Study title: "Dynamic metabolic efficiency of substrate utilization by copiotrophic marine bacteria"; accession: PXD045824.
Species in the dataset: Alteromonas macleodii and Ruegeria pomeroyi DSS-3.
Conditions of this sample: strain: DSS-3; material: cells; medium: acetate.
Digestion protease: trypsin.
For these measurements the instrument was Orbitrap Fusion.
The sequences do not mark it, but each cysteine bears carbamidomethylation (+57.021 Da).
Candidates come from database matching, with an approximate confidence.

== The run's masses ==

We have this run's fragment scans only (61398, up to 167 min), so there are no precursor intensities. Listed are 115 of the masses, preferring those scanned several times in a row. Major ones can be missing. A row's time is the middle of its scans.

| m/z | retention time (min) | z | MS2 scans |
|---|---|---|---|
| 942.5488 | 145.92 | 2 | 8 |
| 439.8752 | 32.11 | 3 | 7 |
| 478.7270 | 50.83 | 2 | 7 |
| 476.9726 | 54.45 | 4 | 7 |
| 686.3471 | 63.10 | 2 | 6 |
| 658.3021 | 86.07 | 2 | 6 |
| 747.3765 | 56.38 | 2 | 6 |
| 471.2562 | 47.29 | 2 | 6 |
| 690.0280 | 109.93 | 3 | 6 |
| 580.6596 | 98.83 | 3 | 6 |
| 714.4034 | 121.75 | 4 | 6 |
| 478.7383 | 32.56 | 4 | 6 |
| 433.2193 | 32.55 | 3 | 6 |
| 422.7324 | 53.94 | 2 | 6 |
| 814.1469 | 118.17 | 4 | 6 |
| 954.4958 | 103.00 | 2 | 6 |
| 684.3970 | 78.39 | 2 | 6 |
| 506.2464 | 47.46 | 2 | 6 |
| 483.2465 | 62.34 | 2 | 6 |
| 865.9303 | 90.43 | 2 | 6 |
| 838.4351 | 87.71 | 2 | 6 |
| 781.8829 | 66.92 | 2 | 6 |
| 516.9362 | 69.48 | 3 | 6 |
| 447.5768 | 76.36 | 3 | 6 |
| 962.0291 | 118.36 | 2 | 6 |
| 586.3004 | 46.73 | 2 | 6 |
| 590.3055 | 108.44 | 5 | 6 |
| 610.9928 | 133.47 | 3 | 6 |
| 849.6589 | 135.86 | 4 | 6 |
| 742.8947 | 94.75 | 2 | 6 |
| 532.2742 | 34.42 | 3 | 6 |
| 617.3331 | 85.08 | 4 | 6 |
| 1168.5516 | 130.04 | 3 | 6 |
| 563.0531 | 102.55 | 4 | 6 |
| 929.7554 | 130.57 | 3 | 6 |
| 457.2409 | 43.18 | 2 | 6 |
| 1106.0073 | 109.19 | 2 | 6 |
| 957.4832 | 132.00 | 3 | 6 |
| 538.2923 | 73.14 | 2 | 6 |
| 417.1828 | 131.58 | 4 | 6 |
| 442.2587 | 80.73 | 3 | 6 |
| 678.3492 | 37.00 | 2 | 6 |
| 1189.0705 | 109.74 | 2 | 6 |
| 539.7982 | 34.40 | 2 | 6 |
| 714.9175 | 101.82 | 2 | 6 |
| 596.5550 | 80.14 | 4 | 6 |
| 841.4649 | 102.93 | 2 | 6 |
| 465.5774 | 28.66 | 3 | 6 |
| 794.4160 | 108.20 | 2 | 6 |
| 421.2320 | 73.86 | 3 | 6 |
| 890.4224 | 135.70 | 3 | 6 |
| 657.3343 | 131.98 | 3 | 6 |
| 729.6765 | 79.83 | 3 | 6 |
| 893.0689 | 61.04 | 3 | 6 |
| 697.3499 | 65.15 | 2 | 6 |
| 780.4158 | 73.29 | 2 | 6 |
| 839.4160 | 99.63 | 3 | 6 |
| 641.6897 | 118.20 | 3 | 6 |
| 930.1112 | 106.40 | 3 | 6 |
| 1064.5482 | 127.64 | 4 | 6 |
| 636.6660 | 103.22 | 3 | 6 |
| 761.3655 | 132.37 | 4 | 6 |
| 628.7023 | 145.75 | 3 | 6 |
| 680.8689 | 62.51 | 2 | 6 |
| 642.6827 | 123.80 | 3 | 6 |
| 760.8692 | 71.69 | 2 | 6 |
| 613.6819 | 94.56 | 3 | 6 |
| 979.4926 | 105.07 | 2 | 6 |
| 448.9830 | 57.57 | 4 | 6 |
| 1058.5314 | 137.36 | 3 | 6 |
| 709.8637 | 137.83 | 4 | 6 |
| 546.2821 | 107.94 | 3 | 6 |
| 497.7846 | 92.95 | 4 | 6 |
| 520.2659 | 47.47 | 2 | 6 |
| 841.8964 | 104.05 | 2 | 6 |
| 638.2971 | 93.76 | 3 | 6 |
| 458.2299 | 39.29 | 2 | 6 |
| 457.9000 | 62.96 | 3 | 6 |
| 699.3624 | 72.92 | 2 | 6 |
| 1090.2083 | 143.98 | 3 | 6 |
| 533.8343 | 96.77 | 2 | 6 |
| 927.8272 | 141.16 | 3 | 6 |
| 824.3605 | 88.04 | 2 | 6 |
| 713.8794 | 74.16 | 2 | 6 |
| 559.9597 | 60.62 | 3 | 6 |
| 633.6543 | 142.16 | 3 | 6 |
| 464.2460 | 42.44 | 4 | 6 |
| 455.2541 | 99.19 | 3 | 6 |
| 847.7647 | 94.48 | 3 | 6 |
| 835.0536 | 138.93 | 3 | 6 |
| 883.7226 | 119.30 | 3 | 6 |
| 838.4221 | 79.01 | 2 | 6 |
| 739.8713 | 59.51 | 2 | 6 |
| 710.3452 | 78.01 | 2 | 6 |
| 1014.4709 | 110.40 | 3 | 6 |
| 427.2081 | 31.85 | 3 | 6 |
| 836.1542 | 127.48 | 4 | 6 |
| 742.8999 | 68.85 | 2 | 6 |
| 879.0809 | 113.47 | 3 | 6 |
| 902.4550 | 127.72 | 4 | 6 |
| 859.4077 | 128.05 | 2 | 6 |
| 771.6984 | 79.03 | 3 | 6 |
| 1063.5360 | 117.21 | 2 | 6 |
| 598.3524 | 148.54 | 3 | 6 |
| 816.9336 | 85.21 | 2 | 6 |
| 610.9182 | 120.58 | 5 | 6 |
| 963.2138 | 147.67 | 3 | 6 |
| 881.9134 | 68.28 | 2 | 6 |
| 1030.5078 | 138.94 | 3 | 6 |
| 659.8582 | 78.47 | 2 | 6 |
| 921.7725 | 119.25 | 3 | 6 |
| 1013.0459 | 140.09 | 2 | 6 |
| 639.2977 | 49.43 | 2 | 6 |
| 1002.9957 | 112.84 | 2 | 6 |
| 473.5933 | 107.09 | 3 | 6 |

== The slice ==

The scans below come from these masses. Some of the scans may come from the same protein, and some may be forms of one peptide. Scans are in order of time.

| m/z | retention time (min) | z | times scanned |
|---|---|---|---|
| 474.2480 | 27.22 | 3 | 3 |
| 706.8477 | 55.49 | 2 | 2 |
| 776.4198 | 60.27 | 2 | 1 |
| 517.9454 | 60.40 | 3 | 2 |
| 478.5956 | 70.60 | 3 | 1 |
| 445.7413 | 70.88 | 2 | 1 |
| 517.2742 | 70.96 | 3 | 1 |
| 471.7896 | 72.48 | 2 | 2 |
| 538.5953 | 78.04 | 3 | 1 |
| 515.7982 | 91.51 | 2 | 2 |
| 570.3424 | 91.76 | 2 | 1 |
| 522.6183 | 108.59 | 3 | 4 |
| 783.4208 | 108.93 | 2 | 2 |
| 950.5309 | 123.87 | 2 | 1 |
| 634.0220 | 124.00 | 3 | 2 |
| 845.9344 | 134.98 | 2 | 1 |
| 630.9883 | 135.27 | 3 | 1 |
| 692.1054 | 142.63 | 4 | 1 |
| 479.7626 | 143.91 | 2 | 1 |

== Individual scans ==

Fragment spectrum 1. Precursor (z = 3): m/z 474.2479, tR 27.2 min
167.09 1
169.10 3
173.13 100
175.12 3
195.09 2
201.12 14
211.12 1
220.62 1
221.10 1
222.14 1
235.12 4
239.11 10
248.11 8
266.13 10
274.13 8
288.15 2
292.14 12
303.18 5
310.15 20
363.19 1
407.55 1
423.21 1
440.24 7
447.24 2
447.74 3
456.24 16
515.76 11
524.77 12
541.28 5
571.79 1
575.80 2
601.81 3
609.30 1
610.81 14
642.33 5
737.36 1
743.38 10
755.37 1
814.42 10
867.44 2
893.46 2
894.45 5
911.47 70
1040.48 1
Identified fragments:
175.12 y1 +R
303.18 y2 +Q
440.24 y3 +H
220.62 y3++
541.28 y4 +T
642.33 y5 +T
743.38 y6 +T
814.42 y7 +A
911.47 y8 +P
456.24 y8++
524.77 y9++ +H
610.81 y11++ +AT
407.55 y11+++
201.12 b2 +SI
423.21 y3-NH3
363.19 y6-H2O++
893.46 y8-H2O
894.45 y8-NH3
447.24 y8-H2O++
515.76 y9-H2O++
601.81 y11-H2O++
173.13 a2
169.10 internal PA
211.12 internal TH-CO
221.10 internal TH-H2O
235.12 internal HP
239.11 internal TH
266.13 internal HQ
292.14 internal ATH-H2O
310.15 internal ATH
609.30 internal PATTTH
ID: SIATHPATTTHQR
Match probability: 99%
Competing matches: none found

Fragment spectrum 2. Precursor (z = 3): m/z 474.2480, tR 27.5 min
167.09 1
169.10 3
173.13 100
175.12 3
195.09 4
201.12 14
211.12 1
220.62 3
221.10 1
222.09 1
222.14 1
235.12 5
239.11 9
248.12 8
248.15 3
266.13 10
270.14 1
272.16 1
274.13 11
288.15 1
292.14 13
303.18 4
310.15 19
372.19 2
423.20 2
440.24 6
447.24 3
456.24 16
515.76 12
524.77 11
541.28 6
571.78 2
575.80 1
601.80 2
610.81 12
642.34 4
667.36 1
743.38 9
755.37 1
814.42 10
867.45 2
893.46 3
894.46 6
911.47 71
The same precursor as scan 1 and at about the same time. Recurring here: that scan's y4, y5, y6, y7, y8, y8++, y9++ and y11++.
Identified fragments:
175.12 y1 +R
303.18 y2 +Q
440.24 y3 +H
220.62 y3++
541.28 y4 +T
642.34 y5 +T
743.38 y6 +T
372.19 y6++
814.42 y7 +A
911.47 y8 +P
456.24 y8++
524.77 y9++ +H
610.81 y11++ +AT
667.36 y12++ +I
201.12 b2 +SI
272.16 b3 +A
893.46 y8-H2O
447.24 y8-H2O++
515.76 y9-H2O++
601.80 y11-H2O++
173.13 a2
169.10 internal PA
211.12 internal TH-CO
221.10 internal TH-H2O
235.12 internal HP
239.11 internal TH
266.13 internal HQ
270.14 internal PAT
292.14 internal ATH-H2O
310.15 internal ATH
ID: SIATHPATTTHQR
Match probability: 99%
Competing matches: none found

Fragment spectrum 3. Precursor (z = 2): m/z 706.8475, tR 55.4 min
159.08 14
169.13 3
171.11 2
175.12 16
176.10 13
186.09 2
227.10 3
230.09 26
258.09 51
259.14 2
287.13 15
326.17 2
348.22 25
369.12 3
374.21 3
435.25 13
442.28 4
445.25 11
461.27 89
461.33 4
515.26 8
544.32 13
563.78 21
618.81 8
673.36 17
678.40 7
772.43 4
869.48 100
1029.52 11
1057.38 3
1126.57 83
Identified fragments:
175.12 y1 +R
374.21 y3 +AQ
445.25 y4 +A
544.32 y5 +V
673.36 y6 +E
772.43 y7 +V
869.48 y8 +P
435.25 y8++
1029.52 y9 +C
515.26 y9++
1126.57 y10 +P
563.78 y10++
159.08 b2 +TG
287.13 b3 +Q
618.81 y11-H2O++
259.14 a3
171.11 internal VA
186.09 internal GQ
230.09 internal PC-CO
258.09 internal PC
326.17 internal PVE
ID: TGQPCPVEVAAQR
Match probability: 99%
Competing matches: none found

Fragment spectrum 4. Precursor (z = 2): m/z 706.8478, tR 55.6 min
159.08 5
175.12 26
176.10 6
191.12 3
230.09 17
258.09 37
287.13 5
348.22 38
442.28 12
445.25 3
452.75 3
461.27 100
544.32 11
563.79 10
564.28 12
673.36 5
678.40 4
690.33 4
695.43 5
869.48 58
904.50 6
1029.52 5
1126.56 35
The same precursor as scan 3 and at about the same time. Shared peaks include scan 3's y1, y4, y5, y6, y8, y9, y10 and y10++.
Identified fragments:
175.12 y1 +R
445.25 y4 +AAQ
544.32 y5 +V
673.36 y6 +E
869.48 y8 +PV
1029.52 y9 +C
1126.56 y10 +P
563.79 y10++
159.08 b2 +TG
287.13 b3 +Q
230.09 internal PC-CO
258.09 internal PC
564.28 y10++ isotope
ID: TGQPCPVEVAAQR
Match probability: 99%
Competing matches: none found

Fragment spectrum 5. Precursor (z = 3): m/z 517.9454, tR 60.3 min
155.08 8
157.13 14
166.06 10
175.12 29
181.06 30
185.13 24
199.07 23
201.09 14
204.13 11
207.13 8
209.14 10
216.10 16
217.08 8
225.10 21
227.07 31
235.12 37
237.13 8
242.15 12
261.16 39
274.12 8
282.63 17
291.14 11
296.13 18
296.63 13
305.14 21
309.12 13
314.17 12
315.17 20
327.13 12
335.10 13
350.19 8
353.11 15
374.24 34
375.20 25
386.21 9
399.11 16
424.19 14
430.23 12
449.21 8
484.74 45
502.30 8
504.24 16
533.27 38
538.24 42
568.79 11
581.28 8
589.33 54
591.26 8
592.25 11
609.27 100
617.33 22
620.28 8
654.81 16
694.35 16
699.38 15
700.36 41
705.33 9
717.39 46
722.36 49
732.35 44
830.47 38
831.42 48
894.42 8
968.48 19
Identified fragments:
204.13 y2 +GK
261.16 y3 +G
374.24 y4 +L
502.30 y5 +Q
589.33 y6 +S
717.39 y7 +Q
830.47 y8 +I
225.10 b2 +SH
296.13 b3 +A
424.19 b4 +Q
538.24 b5 +N
609.27 b6 +A
305.14 b6++
722.36 b7 +L
699.38 y7-H2O
700.36 y7-NH3
350.19 y7-H2O++
591.26 b6-H2O
592.25 b6-NH3
296.63 b6-NH3++
705.33 b7-NH3
694.35 b14-H2O++
581.28 a6
157.13 internal AL-CO
185.13 internal AL
216.10 internal QS
242.15 internal IQ
ID: SHAQNALIQSQLGGK
Match probability: 99%
Competing matches: none found
Looks chimeric with: EDGDAPHVDLEAER [z=3] - y1 175.12, y3 375.20, y4 504.24, y5 617.33, y6 732.35, y7 831.42, y8 968.48

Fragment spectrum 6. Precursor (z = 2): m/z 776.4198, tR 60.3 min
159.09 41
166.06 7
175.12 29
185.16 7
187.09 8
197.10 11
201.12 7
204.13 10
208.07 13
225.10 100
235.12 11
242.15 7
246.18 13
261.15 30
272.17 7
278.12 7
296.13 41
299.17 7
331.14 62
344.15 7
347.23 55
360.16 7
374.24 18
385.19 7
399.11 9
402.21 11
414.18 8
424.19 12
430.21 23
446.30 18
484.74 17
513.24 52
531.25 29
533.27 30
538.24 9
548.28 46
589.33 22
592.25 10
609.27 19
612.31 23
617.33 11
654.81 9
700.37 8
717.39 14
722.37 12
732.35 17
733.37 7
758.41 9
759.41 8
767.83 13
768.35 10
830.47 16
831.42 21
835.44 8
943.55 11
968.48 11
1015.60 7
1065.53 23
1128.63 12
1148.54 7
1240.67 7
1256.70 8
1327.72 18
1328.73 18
The same neutral mass as scan 5, in a different charge state and at about the same time. The peaks in common include that scan's b5, b6, y2, y3, y4, y6, y7 and y8.
Identified fragments:
204.13 y2 +GK
261.15 y3 +G
374.24 y4 +L
589.33 y6 +SQ
717.39 y7 +Q
830.47 y8 +I
943.55 y9 +L
1128.63 y11 +NA
1256.70 y12 +Q
1327.72 y13 +A
225.10 b2 +SH
296.13 b3 +A
424.19 b4 +Q
538.24 b5 +N
609.27 b6 +A
835.44 b8 +LI
700.37 y7-NH3
278.12 b3-H2O
592.25 b6-NH3
197.10 a2
299.17 internal NAL
344.15 internal QSQ
1328.73 y13 isotope
ID: SHAQNALIQSQLGGK
Match probability: 90%
Competing matches: none found
Looks chimeric with: EDGDAPHVDLEAER [z=2] - y1 175.12, y5 617.33, y6 732.35, y7 831.42, y8 968.48, y9 1065.53

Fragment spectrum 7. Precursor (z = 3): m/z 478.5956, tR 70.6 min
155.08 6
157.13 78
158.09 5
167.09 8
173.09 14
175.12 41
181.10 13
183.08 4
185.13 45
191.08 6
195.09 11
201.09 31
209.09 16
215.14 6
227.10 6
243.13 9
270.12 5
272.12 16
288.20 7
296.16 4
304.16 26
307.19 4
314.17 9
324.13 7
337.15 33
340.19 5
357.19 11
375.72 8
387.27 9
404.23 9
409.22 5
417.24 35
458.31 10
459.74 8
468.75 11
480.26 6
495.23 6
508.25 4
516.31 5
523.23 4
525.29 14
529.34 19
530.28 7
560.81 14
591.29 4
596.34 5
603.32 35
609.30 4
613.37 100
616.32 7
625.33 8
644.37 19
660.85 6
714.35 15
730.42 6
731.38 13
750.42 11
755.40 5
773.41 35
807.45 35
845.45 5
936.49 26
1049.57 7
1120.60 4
Identified fragments:
175.12 y1 +R
387.27 y3 +LV
516.31 y4 +E
613.37 y5 +P
307.19 y5++
750.42 y6 +H
375.72 y6++
807.45 y7 +G
404.23 y7++
936.49 y8 +E
468.75 y8++
1049.57 y9 +L
525.29 y9++
1120.60 y10 +A
560.81 y10++
625.33 y11++ +E
660.85 y12++ +A
185.13 b2 +LA
314.17 b3 +E
158.09 y1-NH3
596.34 y5-NH3
616.32 y11-H2O++
296.16 b3-H2O
157.13 a2
167.09 internal GH-CO
173.09 internal AE-CO
183.08 internal AE-H2O
195.09 internal GH
201.09 internal AE
209.09 internal PE-H2O
215.14 internal LE-CO
227.10 internal PE
243.13 internal LE
272.12 internal AEA
324.13 internal EGH
340.19 internal PEL
ID: LAEALEGHPELVR
Match probability: 99%
Competing matches: none found
Looks chimeric with: ALEDAGLIR [z=2] - y2 288.20, y4 458.31, y5 529.34, y6 644.37, y7 773.41

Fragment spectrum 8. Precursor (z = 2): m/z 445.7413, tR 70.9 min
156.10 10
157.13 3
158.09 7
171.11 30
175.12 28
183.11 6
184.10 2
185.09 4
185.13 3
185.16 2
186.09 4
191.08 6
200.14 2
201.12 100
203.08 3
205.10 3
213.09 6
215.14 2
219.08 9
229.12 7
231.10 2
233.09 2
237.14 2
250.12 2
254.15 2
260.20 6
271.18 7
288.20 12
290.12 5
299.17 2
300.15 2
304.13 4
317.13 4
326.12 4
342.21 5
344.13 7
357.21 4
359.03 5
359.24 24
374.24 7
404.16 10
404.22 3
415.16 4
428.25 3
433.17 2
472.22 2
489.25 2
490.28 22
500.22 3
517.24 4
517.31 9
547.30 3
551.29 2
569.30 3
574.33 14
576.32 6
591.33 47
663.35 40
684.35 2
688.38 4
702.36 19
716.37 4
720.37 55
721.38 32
Identified fragments:
175.12 y1 +R
288.20 y2 +L
359.24 y3 +A
490.28 y4 +M
591.33 y5 +T
720.37 y6 +E
171.11 b2 +GL
300.15 b3 +E
716.37 b7
158.09 y1-NH3
271.18 y2-NH3
342.21 y3-NH3
702.36 y6-H2O
157.13 internal AL-CO
185.13 internal AL
203.08 internal MA
205.10 internal TM-CO
213.09 internal ET-H2O
231.10 internal ET
233.09 internal TM
304.13 internal TMA
433.17 internal ETMA
ID: GLETMALR
Match probability: 65%
Competing matches: GIETMALR, probability 30%
These differ only by I and L, which have the same mass.

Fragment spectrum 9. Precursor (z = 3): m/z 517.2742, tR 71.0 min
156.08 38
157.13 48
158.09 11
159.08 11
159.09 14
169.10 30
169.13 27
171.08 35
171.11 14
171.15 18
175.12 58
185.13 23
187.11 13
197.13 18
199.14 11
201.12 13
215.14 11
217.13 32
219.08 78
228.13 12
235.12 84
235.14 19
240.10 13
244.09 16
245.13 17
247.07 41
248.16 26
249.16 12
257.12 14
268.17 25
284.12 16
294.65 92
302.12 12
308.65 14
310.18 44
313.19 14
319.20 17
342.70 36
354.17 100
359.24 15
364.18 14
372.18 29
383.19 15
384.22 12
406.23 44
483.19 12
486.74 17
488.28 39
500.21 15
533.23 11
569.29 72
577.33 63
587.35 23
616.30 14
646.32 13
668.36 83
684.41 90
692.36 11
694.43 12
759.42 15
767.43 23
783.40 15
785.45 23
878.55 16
Identified fragments:
248.16 y2 +TK
319.20 y3 +A
406.23 y4 +S
569.29 y5 +Y
668.36 y6 +V
767.43 y7 +V
185.13 b2 +AI
313.19 b3 +Q
783.40 b8
157.13 a2
244.09 internal GAD
257.12 internal QGA
ID: AIQQGADVVVYSATK
Match probability: 90%
Competing matches: none found
Looks chimeric with: DMTPVELAR [z=2] - y1 175.12, b2 247.07, y3 359.24, y4 488.28, y5 587.35, y7 785.45

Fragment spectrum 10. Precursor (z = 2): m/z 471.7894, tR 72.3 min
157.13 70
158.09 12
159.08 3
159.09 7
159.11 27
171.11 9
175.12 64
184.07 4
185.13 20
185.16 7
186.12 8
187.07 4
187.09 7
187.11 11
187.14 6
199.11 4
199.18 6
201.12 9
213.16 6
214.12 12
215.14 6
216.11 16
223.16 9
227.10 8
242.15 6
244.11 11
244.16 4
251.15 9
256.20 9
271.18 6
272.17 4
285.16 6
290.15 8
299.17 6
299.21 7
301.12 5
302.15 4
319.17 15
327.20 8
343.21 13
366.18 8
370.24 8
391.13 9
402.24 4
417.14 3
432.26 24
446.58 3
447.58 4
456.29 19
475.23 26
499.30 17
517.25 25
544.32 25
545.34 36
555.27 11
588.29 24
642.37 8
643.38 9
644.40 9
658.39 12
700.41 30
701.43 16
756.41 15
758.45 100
Identified fragments:
175.12 y1 +R
319.17 y3 +GS
432.26 y4 +I
545.34 y5 +I
644.40 y6 +V
701.43 y7 +G
758.45 y8 +G
185.13 b2 +AL
242.15 b3 +G
299.17 b4 +G
158.09 y1-NH3
302.15 y3-NH3
157.13 a2
271.18 a4
171.11 internal LG
185.16 internal VI-CO
213.16 internal VI
214.12 internal GGV
327.20 internal LGGV
ID: ALGGVIIGSR
Match probability: 99%
Competing matches: none found

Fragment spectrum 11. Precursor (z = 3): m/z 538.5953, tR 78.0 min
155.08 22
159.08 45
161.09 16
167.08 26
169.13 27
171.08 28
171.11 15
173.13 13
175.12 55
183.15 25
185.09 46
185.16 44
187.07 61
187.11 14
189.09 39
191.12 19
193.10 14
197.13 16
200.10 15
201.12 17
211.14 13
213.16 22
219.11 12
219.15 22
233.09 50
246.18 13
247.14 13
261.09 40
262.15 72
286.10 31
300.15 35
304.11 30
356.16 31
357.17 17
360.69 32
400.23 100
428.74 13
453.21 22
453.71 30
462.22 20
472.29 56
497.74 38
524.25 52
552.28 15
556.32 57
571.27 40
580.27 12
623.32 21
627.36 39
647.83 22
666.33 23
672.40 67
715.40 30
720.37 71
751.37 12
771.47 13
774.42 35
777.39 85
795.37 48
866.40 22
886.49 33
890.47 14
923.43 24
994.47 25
Identified fragments:
175.12 y1 +R
400.23 y4 +PGA
666.33 y6 +EH
795.37 y7 +E
923.43 y8 +Q
462.22 y8++
994.47 y9 +A
497.74 y9++
571.27 y10++ +F
261.09 b2 +EM
453.21 y8-H2O++
453.71 y8-NH3++
356.16 b3-H2O
233.09 a2
ID: EMLVFAQEEHPGAR
Match probability: 99%
Competing matches: none found
Looks chimeric with: DALFAPVGQR [z=2] - b2 187.07, b3 300.15, y5 556.32, y6 627.36, y7 774.42

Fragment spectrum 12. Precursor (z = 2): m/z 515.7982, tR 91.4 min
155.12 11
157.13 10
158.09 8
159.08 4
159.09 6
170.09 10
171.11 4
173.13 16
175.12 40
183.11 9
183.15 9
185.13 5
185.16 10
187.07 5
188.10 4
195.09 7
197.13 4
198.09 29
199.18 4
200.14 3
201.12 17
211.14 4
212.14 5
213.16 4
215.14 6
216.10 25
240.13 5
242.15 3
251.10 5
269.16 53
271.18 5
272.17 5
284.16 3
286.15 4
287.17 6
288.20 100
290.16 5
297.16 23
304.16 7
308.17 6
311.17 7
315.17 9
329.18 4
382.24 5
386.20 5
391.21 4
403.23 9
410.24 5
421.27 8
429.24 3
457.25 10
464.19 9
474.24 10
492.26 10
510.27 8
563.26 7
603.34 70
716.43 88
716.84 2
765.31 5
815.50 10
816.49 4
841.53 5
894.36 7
Identified fragments:
175.12 y1 +R
288.20 y2 +L
403.23 y3 +D
603.34 y5 +SL
716.43 y6 +L
815.50 y7 +V
216.10 b3 +GGT
315.17 b4 +V
158.09 y1-NH3
271.18 y2-NH3
386.20 y3-NH3
198.09 b3-H2O
297.16 b4-H2O
410.24 b5-H2O
188.10 a3
287.17 a4
159.08 internal GT
173.13 internal TV-CO
183.11 internal TV-H2O
185.16 internal VL-CO
201.12 internal TV
213.16 internal VL
429.24 internal LSLD
ID: GGTVLSLDLR
Match probability: 99%
Competing matches: none found

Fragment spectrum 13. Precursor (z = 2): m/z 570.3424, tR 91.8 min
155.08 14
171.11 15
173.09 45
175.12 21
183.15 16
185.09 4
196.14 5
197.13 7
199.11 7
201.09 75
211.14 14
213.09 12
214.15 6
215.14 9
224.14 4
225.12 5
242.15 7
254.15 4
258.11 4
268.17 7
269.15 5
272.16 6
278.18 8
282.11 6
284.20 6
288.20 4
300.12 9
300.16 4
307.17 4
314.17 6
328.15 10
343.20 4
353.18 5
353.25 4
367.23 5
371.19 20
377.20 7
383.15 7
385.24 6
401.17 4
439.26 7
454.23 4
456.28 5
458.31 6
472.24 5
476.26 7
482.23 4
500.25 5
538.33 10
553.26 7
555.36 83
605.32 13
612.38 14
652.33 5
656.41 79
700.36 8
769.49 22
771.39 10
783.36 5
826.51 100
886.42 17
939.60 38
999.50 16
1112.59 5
Identified fragments:
175.12 y1 +R
288.20 y2 +I
458.31 y4 +GL
555.36 y5 +P
278.18 y5++
656.41 y6 +T
769.49 y7 +I
826.51 y8 +G
939.60 y9 +L
201.09 b2 +AE
314.17 b3 +L
371.19 b4 +G
538.33 y5-NH3
353.18 b4-H2O
173.09 a2
343.20 a4
155.08 internal PG
171.11 internal LG
197.13 internal IT-H2O
215.14 internal IT
254.15 internal GIT-H2O
268.17 internal PGL
272.16 internal GIT
284.20 internal LGI
300.16 internal ELG
385.24 internal LGIT
ID: AELGITPGLIR
Match probability: 99%
Competing matches: none found
Looks chimeric with: TPDSVPLLDASHVAMR [z=3] - b2 199.11, y3 377.20, b4 401.17, y4 476.26, y6 700.36, y7 771.39, y8 886.42, y9 999.50, y10 1112.59

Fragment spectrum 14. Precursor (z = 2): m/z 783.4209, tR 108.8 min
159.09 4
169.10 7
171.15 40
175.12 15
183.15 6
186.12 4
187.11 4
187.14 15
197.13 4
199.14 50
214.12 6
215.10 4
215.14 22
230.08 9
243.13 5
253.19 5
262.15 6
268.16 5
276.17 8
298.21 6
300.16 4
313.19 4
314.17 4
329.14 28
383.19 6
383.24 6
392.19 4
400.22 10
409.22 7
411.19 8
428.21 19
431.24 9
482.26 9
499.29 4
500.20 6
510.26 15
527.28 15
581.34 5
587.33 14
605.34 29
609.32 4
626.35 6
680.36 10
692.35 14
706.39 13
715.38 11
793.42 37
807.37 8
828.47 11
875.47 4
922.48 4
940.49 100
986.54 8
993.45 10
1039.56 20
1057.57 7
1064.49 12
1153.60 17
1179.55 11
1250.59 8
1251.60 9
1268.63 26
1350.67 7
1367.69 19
Identified fragments:
175.12 y1 +R
262.15 y2 +S
409.22 y3 +F
605.34 y5 +PV
706.39 y6 +T
793.42 y7 +S
940.49 y8 +F
1039.56 y9 +V
1153.60 y10 +N
1268.63 y11 +D
1367.69 y12 +V
199.14 b2 +VV
298.21 b3 +V
527.28 b5 +DN
626.35 b6 +V
392.19 y3-NH3
587.33 y5-H2O
922.48 y8-H2O
1251.60 y11-NH3
1350.67 y12-NH3
510.26 b5-NH3
609.32 b6-NH3
171.15 a2
499.29 a5
186.12 internal NV-CO
187.11 internal VD-CO
197.13 internal PV
214.12 internal NV
215.10 internal VD
230.08 internal DN
314.17 internal VVD
329.14 internal VDN
428.21 internal VVDN
ID: VVVDNVFSTPVFSR
Match probability: 99%
Competing matches: none found
Looks chimeric with: KPEDPIPSDAEIASALQGVGQAR [z=3] - y4 431.24, b6 680.36, y7 715.38, y8 828.47, y10 986.54, y11 1057.57, b11 1179.55

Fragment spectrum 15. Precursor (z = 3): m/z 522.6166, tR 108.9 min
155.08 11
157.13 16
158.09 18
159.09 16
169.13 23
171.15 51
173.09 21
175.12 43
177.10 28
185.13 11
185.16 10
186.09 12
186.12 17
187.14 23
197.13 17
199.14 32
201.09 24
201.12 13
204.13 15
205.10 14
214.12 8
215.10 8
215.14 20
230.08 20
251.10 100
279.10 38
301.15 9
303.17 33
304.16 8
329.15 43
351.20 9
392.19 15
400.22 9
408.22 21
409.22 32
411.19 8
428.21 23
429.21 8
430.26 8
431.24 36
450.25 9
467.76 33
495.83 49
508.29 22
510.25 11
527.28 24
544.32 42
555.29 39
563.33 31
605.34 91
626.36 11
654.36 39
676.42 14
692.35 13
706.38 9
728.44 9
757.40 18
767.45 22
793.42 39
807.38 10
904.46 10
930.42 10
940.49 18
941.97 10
The same neutral mass as scan 14, at another charge and at about the same time. The peaks in common include scan 14's b5, b6, y1, y3, y5, y6, y7 and y8.
Identified fragments:
175.12 y1 +R
409.22 y3 +FS
508.29 y4 +V
605.34 y5 +P
303.17 y5++
706.38 y6 +T
793.42 y7 +S
940.49 y8 +F
199.14 b2 +VV
527.28 b5 +VDN
626.36 b6 +V
158.09 y1-NH3
392.19 y3-NH3
510.25 b5-NH3
171.15 a2
329.15 internal VDN
428.21 internal VVDN
ID: VVVDNVFSTPVFSR
Match probability: 99%
Competing matches: none found

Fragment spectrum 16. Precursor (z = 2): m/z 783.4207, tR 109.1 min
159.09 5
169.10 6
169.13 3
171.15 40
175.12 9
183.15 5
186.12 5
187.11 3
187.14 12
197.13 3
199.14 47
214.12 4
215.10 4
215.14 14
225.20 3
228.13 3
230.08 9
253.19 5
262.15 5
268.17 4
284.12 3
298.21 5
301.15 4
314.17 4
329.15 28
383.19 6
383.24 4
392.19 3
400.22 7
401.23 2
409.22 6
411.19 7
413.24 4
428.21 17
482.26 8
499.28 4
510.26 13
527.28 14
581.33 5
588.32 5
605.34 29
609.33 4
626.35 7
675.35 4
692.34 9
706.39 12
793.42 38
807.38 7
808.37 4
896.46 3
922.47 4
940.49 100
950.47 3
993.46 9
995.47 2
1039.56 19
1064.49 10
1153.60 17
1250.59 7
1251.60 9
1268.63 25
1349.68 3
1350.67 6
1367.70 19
The same precursor as scan 14 and at about the same time. Recurring here: scan 14's y5, y6, y7, y8, y9, y10, y11 and y12.
Identified fragments:
175.12 y1 +R
262.15 y2 +S
409.22 y3 +F
605.34 y5 +PV
706.39 y6 +T
793.42 y7 +S
940.49 y8 +F
1039.56 y9 +V
1153.60 y10 +N
1268.63 y11 +D
1367.70 y12 +V
199.14 b2 +VV
298.21 b3 +V
413.24 b4 +D
527.28 b5 +N
626.35 b6 +V
392.19 y3-NH3
588.32 y5-NH3
922.47 y8-H2O
1251.60 y11-NH3
1349.68 y12-H2O
1350.67 y12-NH3
675.35 y12-H2O++
510.26 b5-NH3
609.33 b6-NH3
171.15 a2
499.28 a5
169.13 internal PV-CO
186.12 internal NV-CO
187.11 internal VD-CO
197.13 internal PV
214.12 internal NV
215.10 internal VD
230.08 internal DN
314.17 internal VVD
329.15 internal VDN
428.21 internal VVDN
ID: VVVDNVFSTPVFSR
Match probability: 99%
Competing matches: none found

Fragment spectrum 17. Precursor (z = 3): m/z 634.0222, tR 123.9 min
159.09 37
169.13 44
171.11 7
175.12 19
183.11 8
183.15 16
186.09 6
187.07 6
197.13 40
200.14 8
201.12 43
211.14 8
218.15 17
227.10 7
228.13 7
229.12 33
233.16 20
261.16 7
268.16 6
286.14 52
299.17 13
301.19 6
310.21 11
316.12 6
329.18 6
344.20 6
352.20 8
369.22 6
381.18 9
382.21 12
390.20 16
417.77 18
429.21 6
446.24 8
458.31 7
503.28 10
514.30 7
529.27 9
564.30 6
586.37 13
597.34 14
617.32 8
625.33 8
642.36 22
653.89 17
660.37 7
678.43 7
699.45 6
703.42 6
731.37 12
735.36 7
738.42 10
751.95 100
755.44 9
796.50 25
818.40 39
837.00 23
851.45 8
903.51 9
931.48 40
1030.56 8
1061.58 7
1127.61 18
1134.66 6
Identified fragments:
218.15 y2 +AK
390.20 y4 +GD
503.28 y5 +L
617.32 y6 +N
731.37 y7 +N
818.40 y8 +S
931.48 y9 +I
1030.56 y10 +V
1127.61 y11 +P
564.30 y11++
261.16 b2 +FL
446.24 b4 +NA
660.37 b6 +LT
200.14 y2-H2O
201.12 y2-NH3
429.21 b4-NH3
642.36 b6-H2O
755.44 b7-H2O
233.16 a2
286.14 internal LGD
299.17 internal LNA
310.21 internal IPV
625.33 internal PVISNN
ID: FLNALTIPVISNNLGDAK
Match probability: 99%
Competing matches: none found

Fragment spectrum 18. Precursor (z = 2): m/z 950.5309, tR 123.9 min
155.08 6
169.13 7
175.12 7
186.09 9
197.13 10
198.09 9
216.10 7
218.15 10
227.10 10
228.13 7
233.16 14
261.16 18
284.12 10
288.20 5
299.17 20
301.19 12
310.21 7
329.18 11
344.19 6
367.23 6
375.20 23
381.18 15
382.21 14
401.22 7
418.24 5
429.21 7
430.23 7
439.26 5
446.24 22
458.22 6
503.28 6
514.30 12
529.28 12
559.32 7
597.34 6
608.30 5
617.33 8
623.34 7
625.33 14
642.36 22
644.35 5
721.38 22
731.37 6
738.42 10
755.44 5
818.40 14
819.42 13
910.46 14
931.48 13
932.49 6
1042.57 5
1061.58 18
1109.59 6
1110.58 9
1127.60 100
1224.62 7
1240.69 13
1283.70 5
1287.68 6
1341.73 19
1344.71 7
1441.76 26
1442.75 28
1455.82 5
The same neutral mass as scan 17, at another charge and at about the same time. Recurring here: scan 17's b4, y2, y5, y6, y7, y8, y9 and y11.
Identified fragments:
218.15 y2 +AK
503.28 y5 +LGD
617.33 y6 +N
731.37 y7 +N
818.40 y8 +S
931.48 y9 +I
1127.60 y11 +PV
1240.69 y12 +I
1341.73 y13 +T
261.16 b2 +FL
375.20 b3 +N
446.24 b4 +A
559.32 b5 +L
1109.59 y11-H2O
1110.58 y11-NH3
429.21 b4-NH3
642.36 b6-H2O
755.44 b7-H2O
233.16 a2
418.24 a4
169.13 internal PV-CO
186.09 internal NA
197.13 internal PV
228.13 internal LN
299.17 internal LNA
310.21 internal IPV
ID: FLNALTIPVISNNLGDAK
Match probability: 99%
Competing matches: none found
Looks chimeric with: ASGIEPGPEPLLDYLEAK [z=2] - b3 216.10, b4 329.18, b5 458.22, y5 623.34, y9 1061.58, y11 1287.68, y13 1441.76

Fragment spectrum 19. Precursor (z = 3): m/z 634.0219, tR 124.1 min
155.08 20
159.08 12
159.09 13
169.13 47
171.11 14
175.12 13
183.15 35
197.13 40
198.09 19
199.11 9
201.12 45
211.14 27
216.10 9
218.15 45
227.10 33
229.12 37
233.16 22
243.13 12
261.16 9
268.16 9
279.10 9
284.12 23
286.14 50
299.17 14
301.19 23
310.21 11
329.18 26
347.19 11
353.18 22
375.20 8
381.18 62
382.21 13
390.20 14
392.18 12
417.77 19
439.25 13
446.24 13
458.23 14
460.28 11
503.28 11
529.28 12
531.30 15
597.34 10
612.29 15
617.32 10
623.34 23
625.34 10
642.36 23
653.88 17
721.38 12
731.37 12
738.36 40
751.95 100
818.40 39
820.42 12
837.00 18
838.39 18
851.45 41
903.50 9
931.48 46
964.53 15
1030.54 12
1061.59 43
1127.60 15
The same precursor as scan 17 and at about the same time. Shared peaks include scan 17's y2, y4, y5, y6, y7, y8, y9 and y11.
Identified fragments:
218.15 y2 +AK
390.20 y4 +GD
503.28 y5 +L
617.32 y6 +N
731.37 y7 +N
818.40 y8 +S
931.48 y9 +I
1127.60 y11 +PV
261.16 b2 +FL
375.20 b3 +N
446.24 b4 +A
201.12 y2-NH3
642.36 b6-H2O
233.16 a2
286.14 internal LGD
299.17 internal LNA
310.21 internal IPV
ID: FLNALTIPVISNNLGDAK
Match probability: 99%
Competing matches: none found
Looks chimeric with: ASGIEPGPEPLLDYLEAK [z=3] - b2 159.08, b3 216.10, b4 329.18, y3 347.19, b5 458.23, y4 460.28, b7 612.29, y5 623.34, y6 738.36, b9 838.39, y7 851.45, y8 964.53, y9 1061.59

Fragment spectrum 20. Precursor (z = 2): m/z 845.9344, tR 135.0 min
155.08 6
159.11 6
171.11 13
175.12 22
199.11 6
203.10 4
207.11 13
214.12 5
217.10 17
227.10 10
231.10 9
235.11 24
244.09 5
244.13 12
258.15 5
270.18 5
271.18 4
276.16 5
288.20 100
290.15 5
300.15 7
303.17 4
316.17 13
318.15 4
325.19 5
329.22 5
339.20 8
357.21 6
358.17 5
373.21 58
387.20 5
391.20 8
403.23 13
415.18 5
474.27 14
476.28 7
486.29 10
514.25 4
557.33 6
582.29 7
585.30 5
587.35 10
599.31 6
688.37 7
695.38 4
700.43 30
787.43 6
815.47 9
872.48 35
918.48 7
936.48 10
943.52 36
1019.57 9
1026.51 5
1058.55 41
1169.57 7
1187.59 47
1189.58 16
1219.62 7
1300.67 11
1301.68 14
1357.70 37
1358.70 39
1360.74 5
Identified fragments:
175.12 y1 +R
288.20 y2 +L
403.23 y3 +D
474.27 y4 +A
587.35 y5 +L
700.43 y6 +L
815.47 y7 +D
872.48 y8 +G
943.52 y9 +A
1058.55 y10 +D
1187.59 y11 +E
1300.67 y12 +L
1357.70 y13 +G
235.11 b2 +FS
391.20 b4 +VG
271.18 y2-NH3
1169.57 y11-H2O
585.30 y11-H2O++
217.10 b2-H2O
316.17 b3-H2O
207.11 a2
171.11 internal GL
244.09 internal DAG
244.13 internal SVG
270.18 internal VGL
300.15 internal GLE
357.21 internal SVGL
415.18 internal GLED
1301.68 y12 isotope
1358.70 y13 isotope
ID: FSVGLEDAGDLLADLR
Match probability: 99%
Competing matches: none found

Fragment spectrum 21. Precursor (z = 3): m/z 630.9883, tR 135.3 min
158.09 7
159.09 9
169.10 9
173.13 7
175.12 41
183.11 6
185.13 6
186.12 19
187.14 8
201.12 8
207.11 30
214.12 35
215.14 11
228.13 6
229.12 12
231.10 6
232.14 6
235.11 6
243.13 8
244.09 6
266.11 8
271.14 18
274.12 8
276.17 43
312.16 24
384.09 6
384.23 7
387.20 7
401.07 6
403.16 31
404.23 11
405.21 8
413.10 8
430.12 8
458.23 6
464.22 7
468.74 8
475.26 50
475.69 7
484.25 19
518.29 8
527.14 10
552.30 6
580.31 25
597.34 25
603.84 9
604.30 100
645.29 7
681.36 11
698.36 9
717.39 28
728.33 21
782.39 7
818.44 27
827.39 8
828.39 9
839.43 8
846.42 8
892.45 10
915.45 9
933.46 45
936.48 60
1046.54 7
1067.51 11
Identified fragments:
175.12 y1 +R
276.17 y2 +T
404.23 y3 +Q
475.26 y4 +A
604.30 y5 +E
717.39 y6 +L
818.44 y7 +T
933.46 y8 +D
1046.54 y9 +L
274.12 b2 +LC
403.16 b3 +E
645.29 b5 +LE
158.09 y1-NH3
387.20 y3-NH3
915.45 y8-H2O
728.33 b6-H2O
827.39 b7-H2O
173.13 internal TV-CO
183.11 internal TV-H2O
187.14 internal TL-CO
201.12 internal TV
215.14 internal TL
229.12 internal LD
231.10 internal ET
243.13 internal EL
ID: LCELETVLDTLEAQTR
Match probability: 99%
Competing matches: none found

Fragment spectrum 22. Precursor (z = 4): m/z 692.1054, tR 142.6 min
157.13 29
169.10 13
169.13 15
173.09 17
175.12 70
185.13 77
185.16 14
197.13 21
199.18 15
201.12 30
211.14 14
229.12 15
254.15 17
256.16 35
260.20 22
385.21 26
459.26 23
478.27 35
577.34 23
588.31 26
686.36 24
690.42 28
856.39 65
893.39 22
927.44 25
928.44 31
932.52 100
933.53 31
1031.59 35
Identified fragments:
260.20 y2 +LK
478.27 y4 +SM
577.34 y5 +V
690.42 y6 +L
932.52 y9 +NGA
1031.59 y10 +V
185.13 b2 +IA
256.16 b3 +A
856.39 b9
927.44 b10 +A
157.13 a2
173.09 internal AT
385.21 internal AALE
ID: IAALEGGEDAFATASGMAAVNGALVSMLK
Match probability: 90%
Competing matches: none found

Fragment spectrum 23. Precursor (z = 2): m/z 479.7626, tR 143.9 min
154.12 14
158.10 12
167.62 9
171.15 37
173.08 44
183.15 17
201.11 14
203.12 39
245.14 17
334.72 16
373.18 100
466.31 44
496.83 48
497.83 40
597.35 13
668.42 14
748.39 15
Identified fragments:
748.39 y7
183.15 a2
ID: IPHPGPANR
Match probability: 60%
Competing matches: another sequence or form, probability 40%

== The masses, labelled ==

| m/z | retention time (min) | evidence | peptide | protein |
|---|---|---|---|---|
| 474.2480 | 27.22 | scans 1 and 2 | SIATHPATTTHQR | metZ |
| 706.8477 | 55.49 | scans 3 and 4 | TGQPCPVEVAAQR | kpsC |
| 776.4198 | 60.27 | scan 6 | SHAQNALIQSQLGGK | metZ |
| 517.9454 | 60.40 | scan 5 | SHAQNALIQSQLGGK | metZ |
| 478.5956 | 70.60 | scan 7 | LAEALEGHPELVR | metZ |
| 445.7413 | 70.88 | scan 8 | GLETMALR (I or L uncertain) | metZ |
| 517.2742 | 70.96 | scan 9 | AIQQGADVVVYSATK | metZ |
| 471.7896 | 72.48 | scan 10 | ALGGVIIGSR | metZ |
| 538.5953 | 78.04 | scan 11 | EMLVFAQEEHPGAR | kpsC |
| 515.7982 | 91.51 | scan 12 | GGTVLSLDLR | metZ |
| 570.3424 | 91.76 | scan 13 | AELGITPGLIR | metZ |
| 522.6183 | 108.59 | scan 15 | VVVDNVFSTPVFSR | metZ |
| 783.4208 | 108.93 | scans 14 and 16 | VVVDNVFSTPVFSR | metZ |
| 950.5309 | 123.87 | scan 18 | FLNALTIPVISNNLGDAK | metZ |
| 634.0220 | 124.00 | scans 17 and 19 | FLNALTIPVISNNLGDAK | metZ |
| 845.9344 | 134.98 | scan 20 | FSVGLEDAGDLLADLR | metZ |
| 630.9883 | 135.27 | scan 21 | LCELETVLDTLEAQTR | kpsC |
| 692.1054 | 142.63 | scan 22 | IAALEGGEDAFATASGMAAVNGALVSMLK | metZ |
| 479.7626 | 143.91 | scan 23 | IPHPGPANR (uncertain) | kpsC, if the peptide is right |

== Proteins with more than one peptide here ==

- Scans 1, 2, 5, 6, 7, 8, 9, 10, 12, 13, 14, 15, 16, 17, 18, 19, 20 and 22: 12 peptides of O-succinylhomoserine sulfhydrylase (metZ, Q5LTR2). These scans cover residues 71-99, 180-208, 216-225, 254-261, 272-284, 292-316, 325-355 and 362-388 of its 396 residues.
- Scans 3, 4, 11 and 21: 3 peptides of Capsular polysaccharide export protein KpsC (kpsC, Q5LSL2). These scans cover residues 187-200, 315-330 and 624-636 of its 667 residues. Scan 23 may belong here too.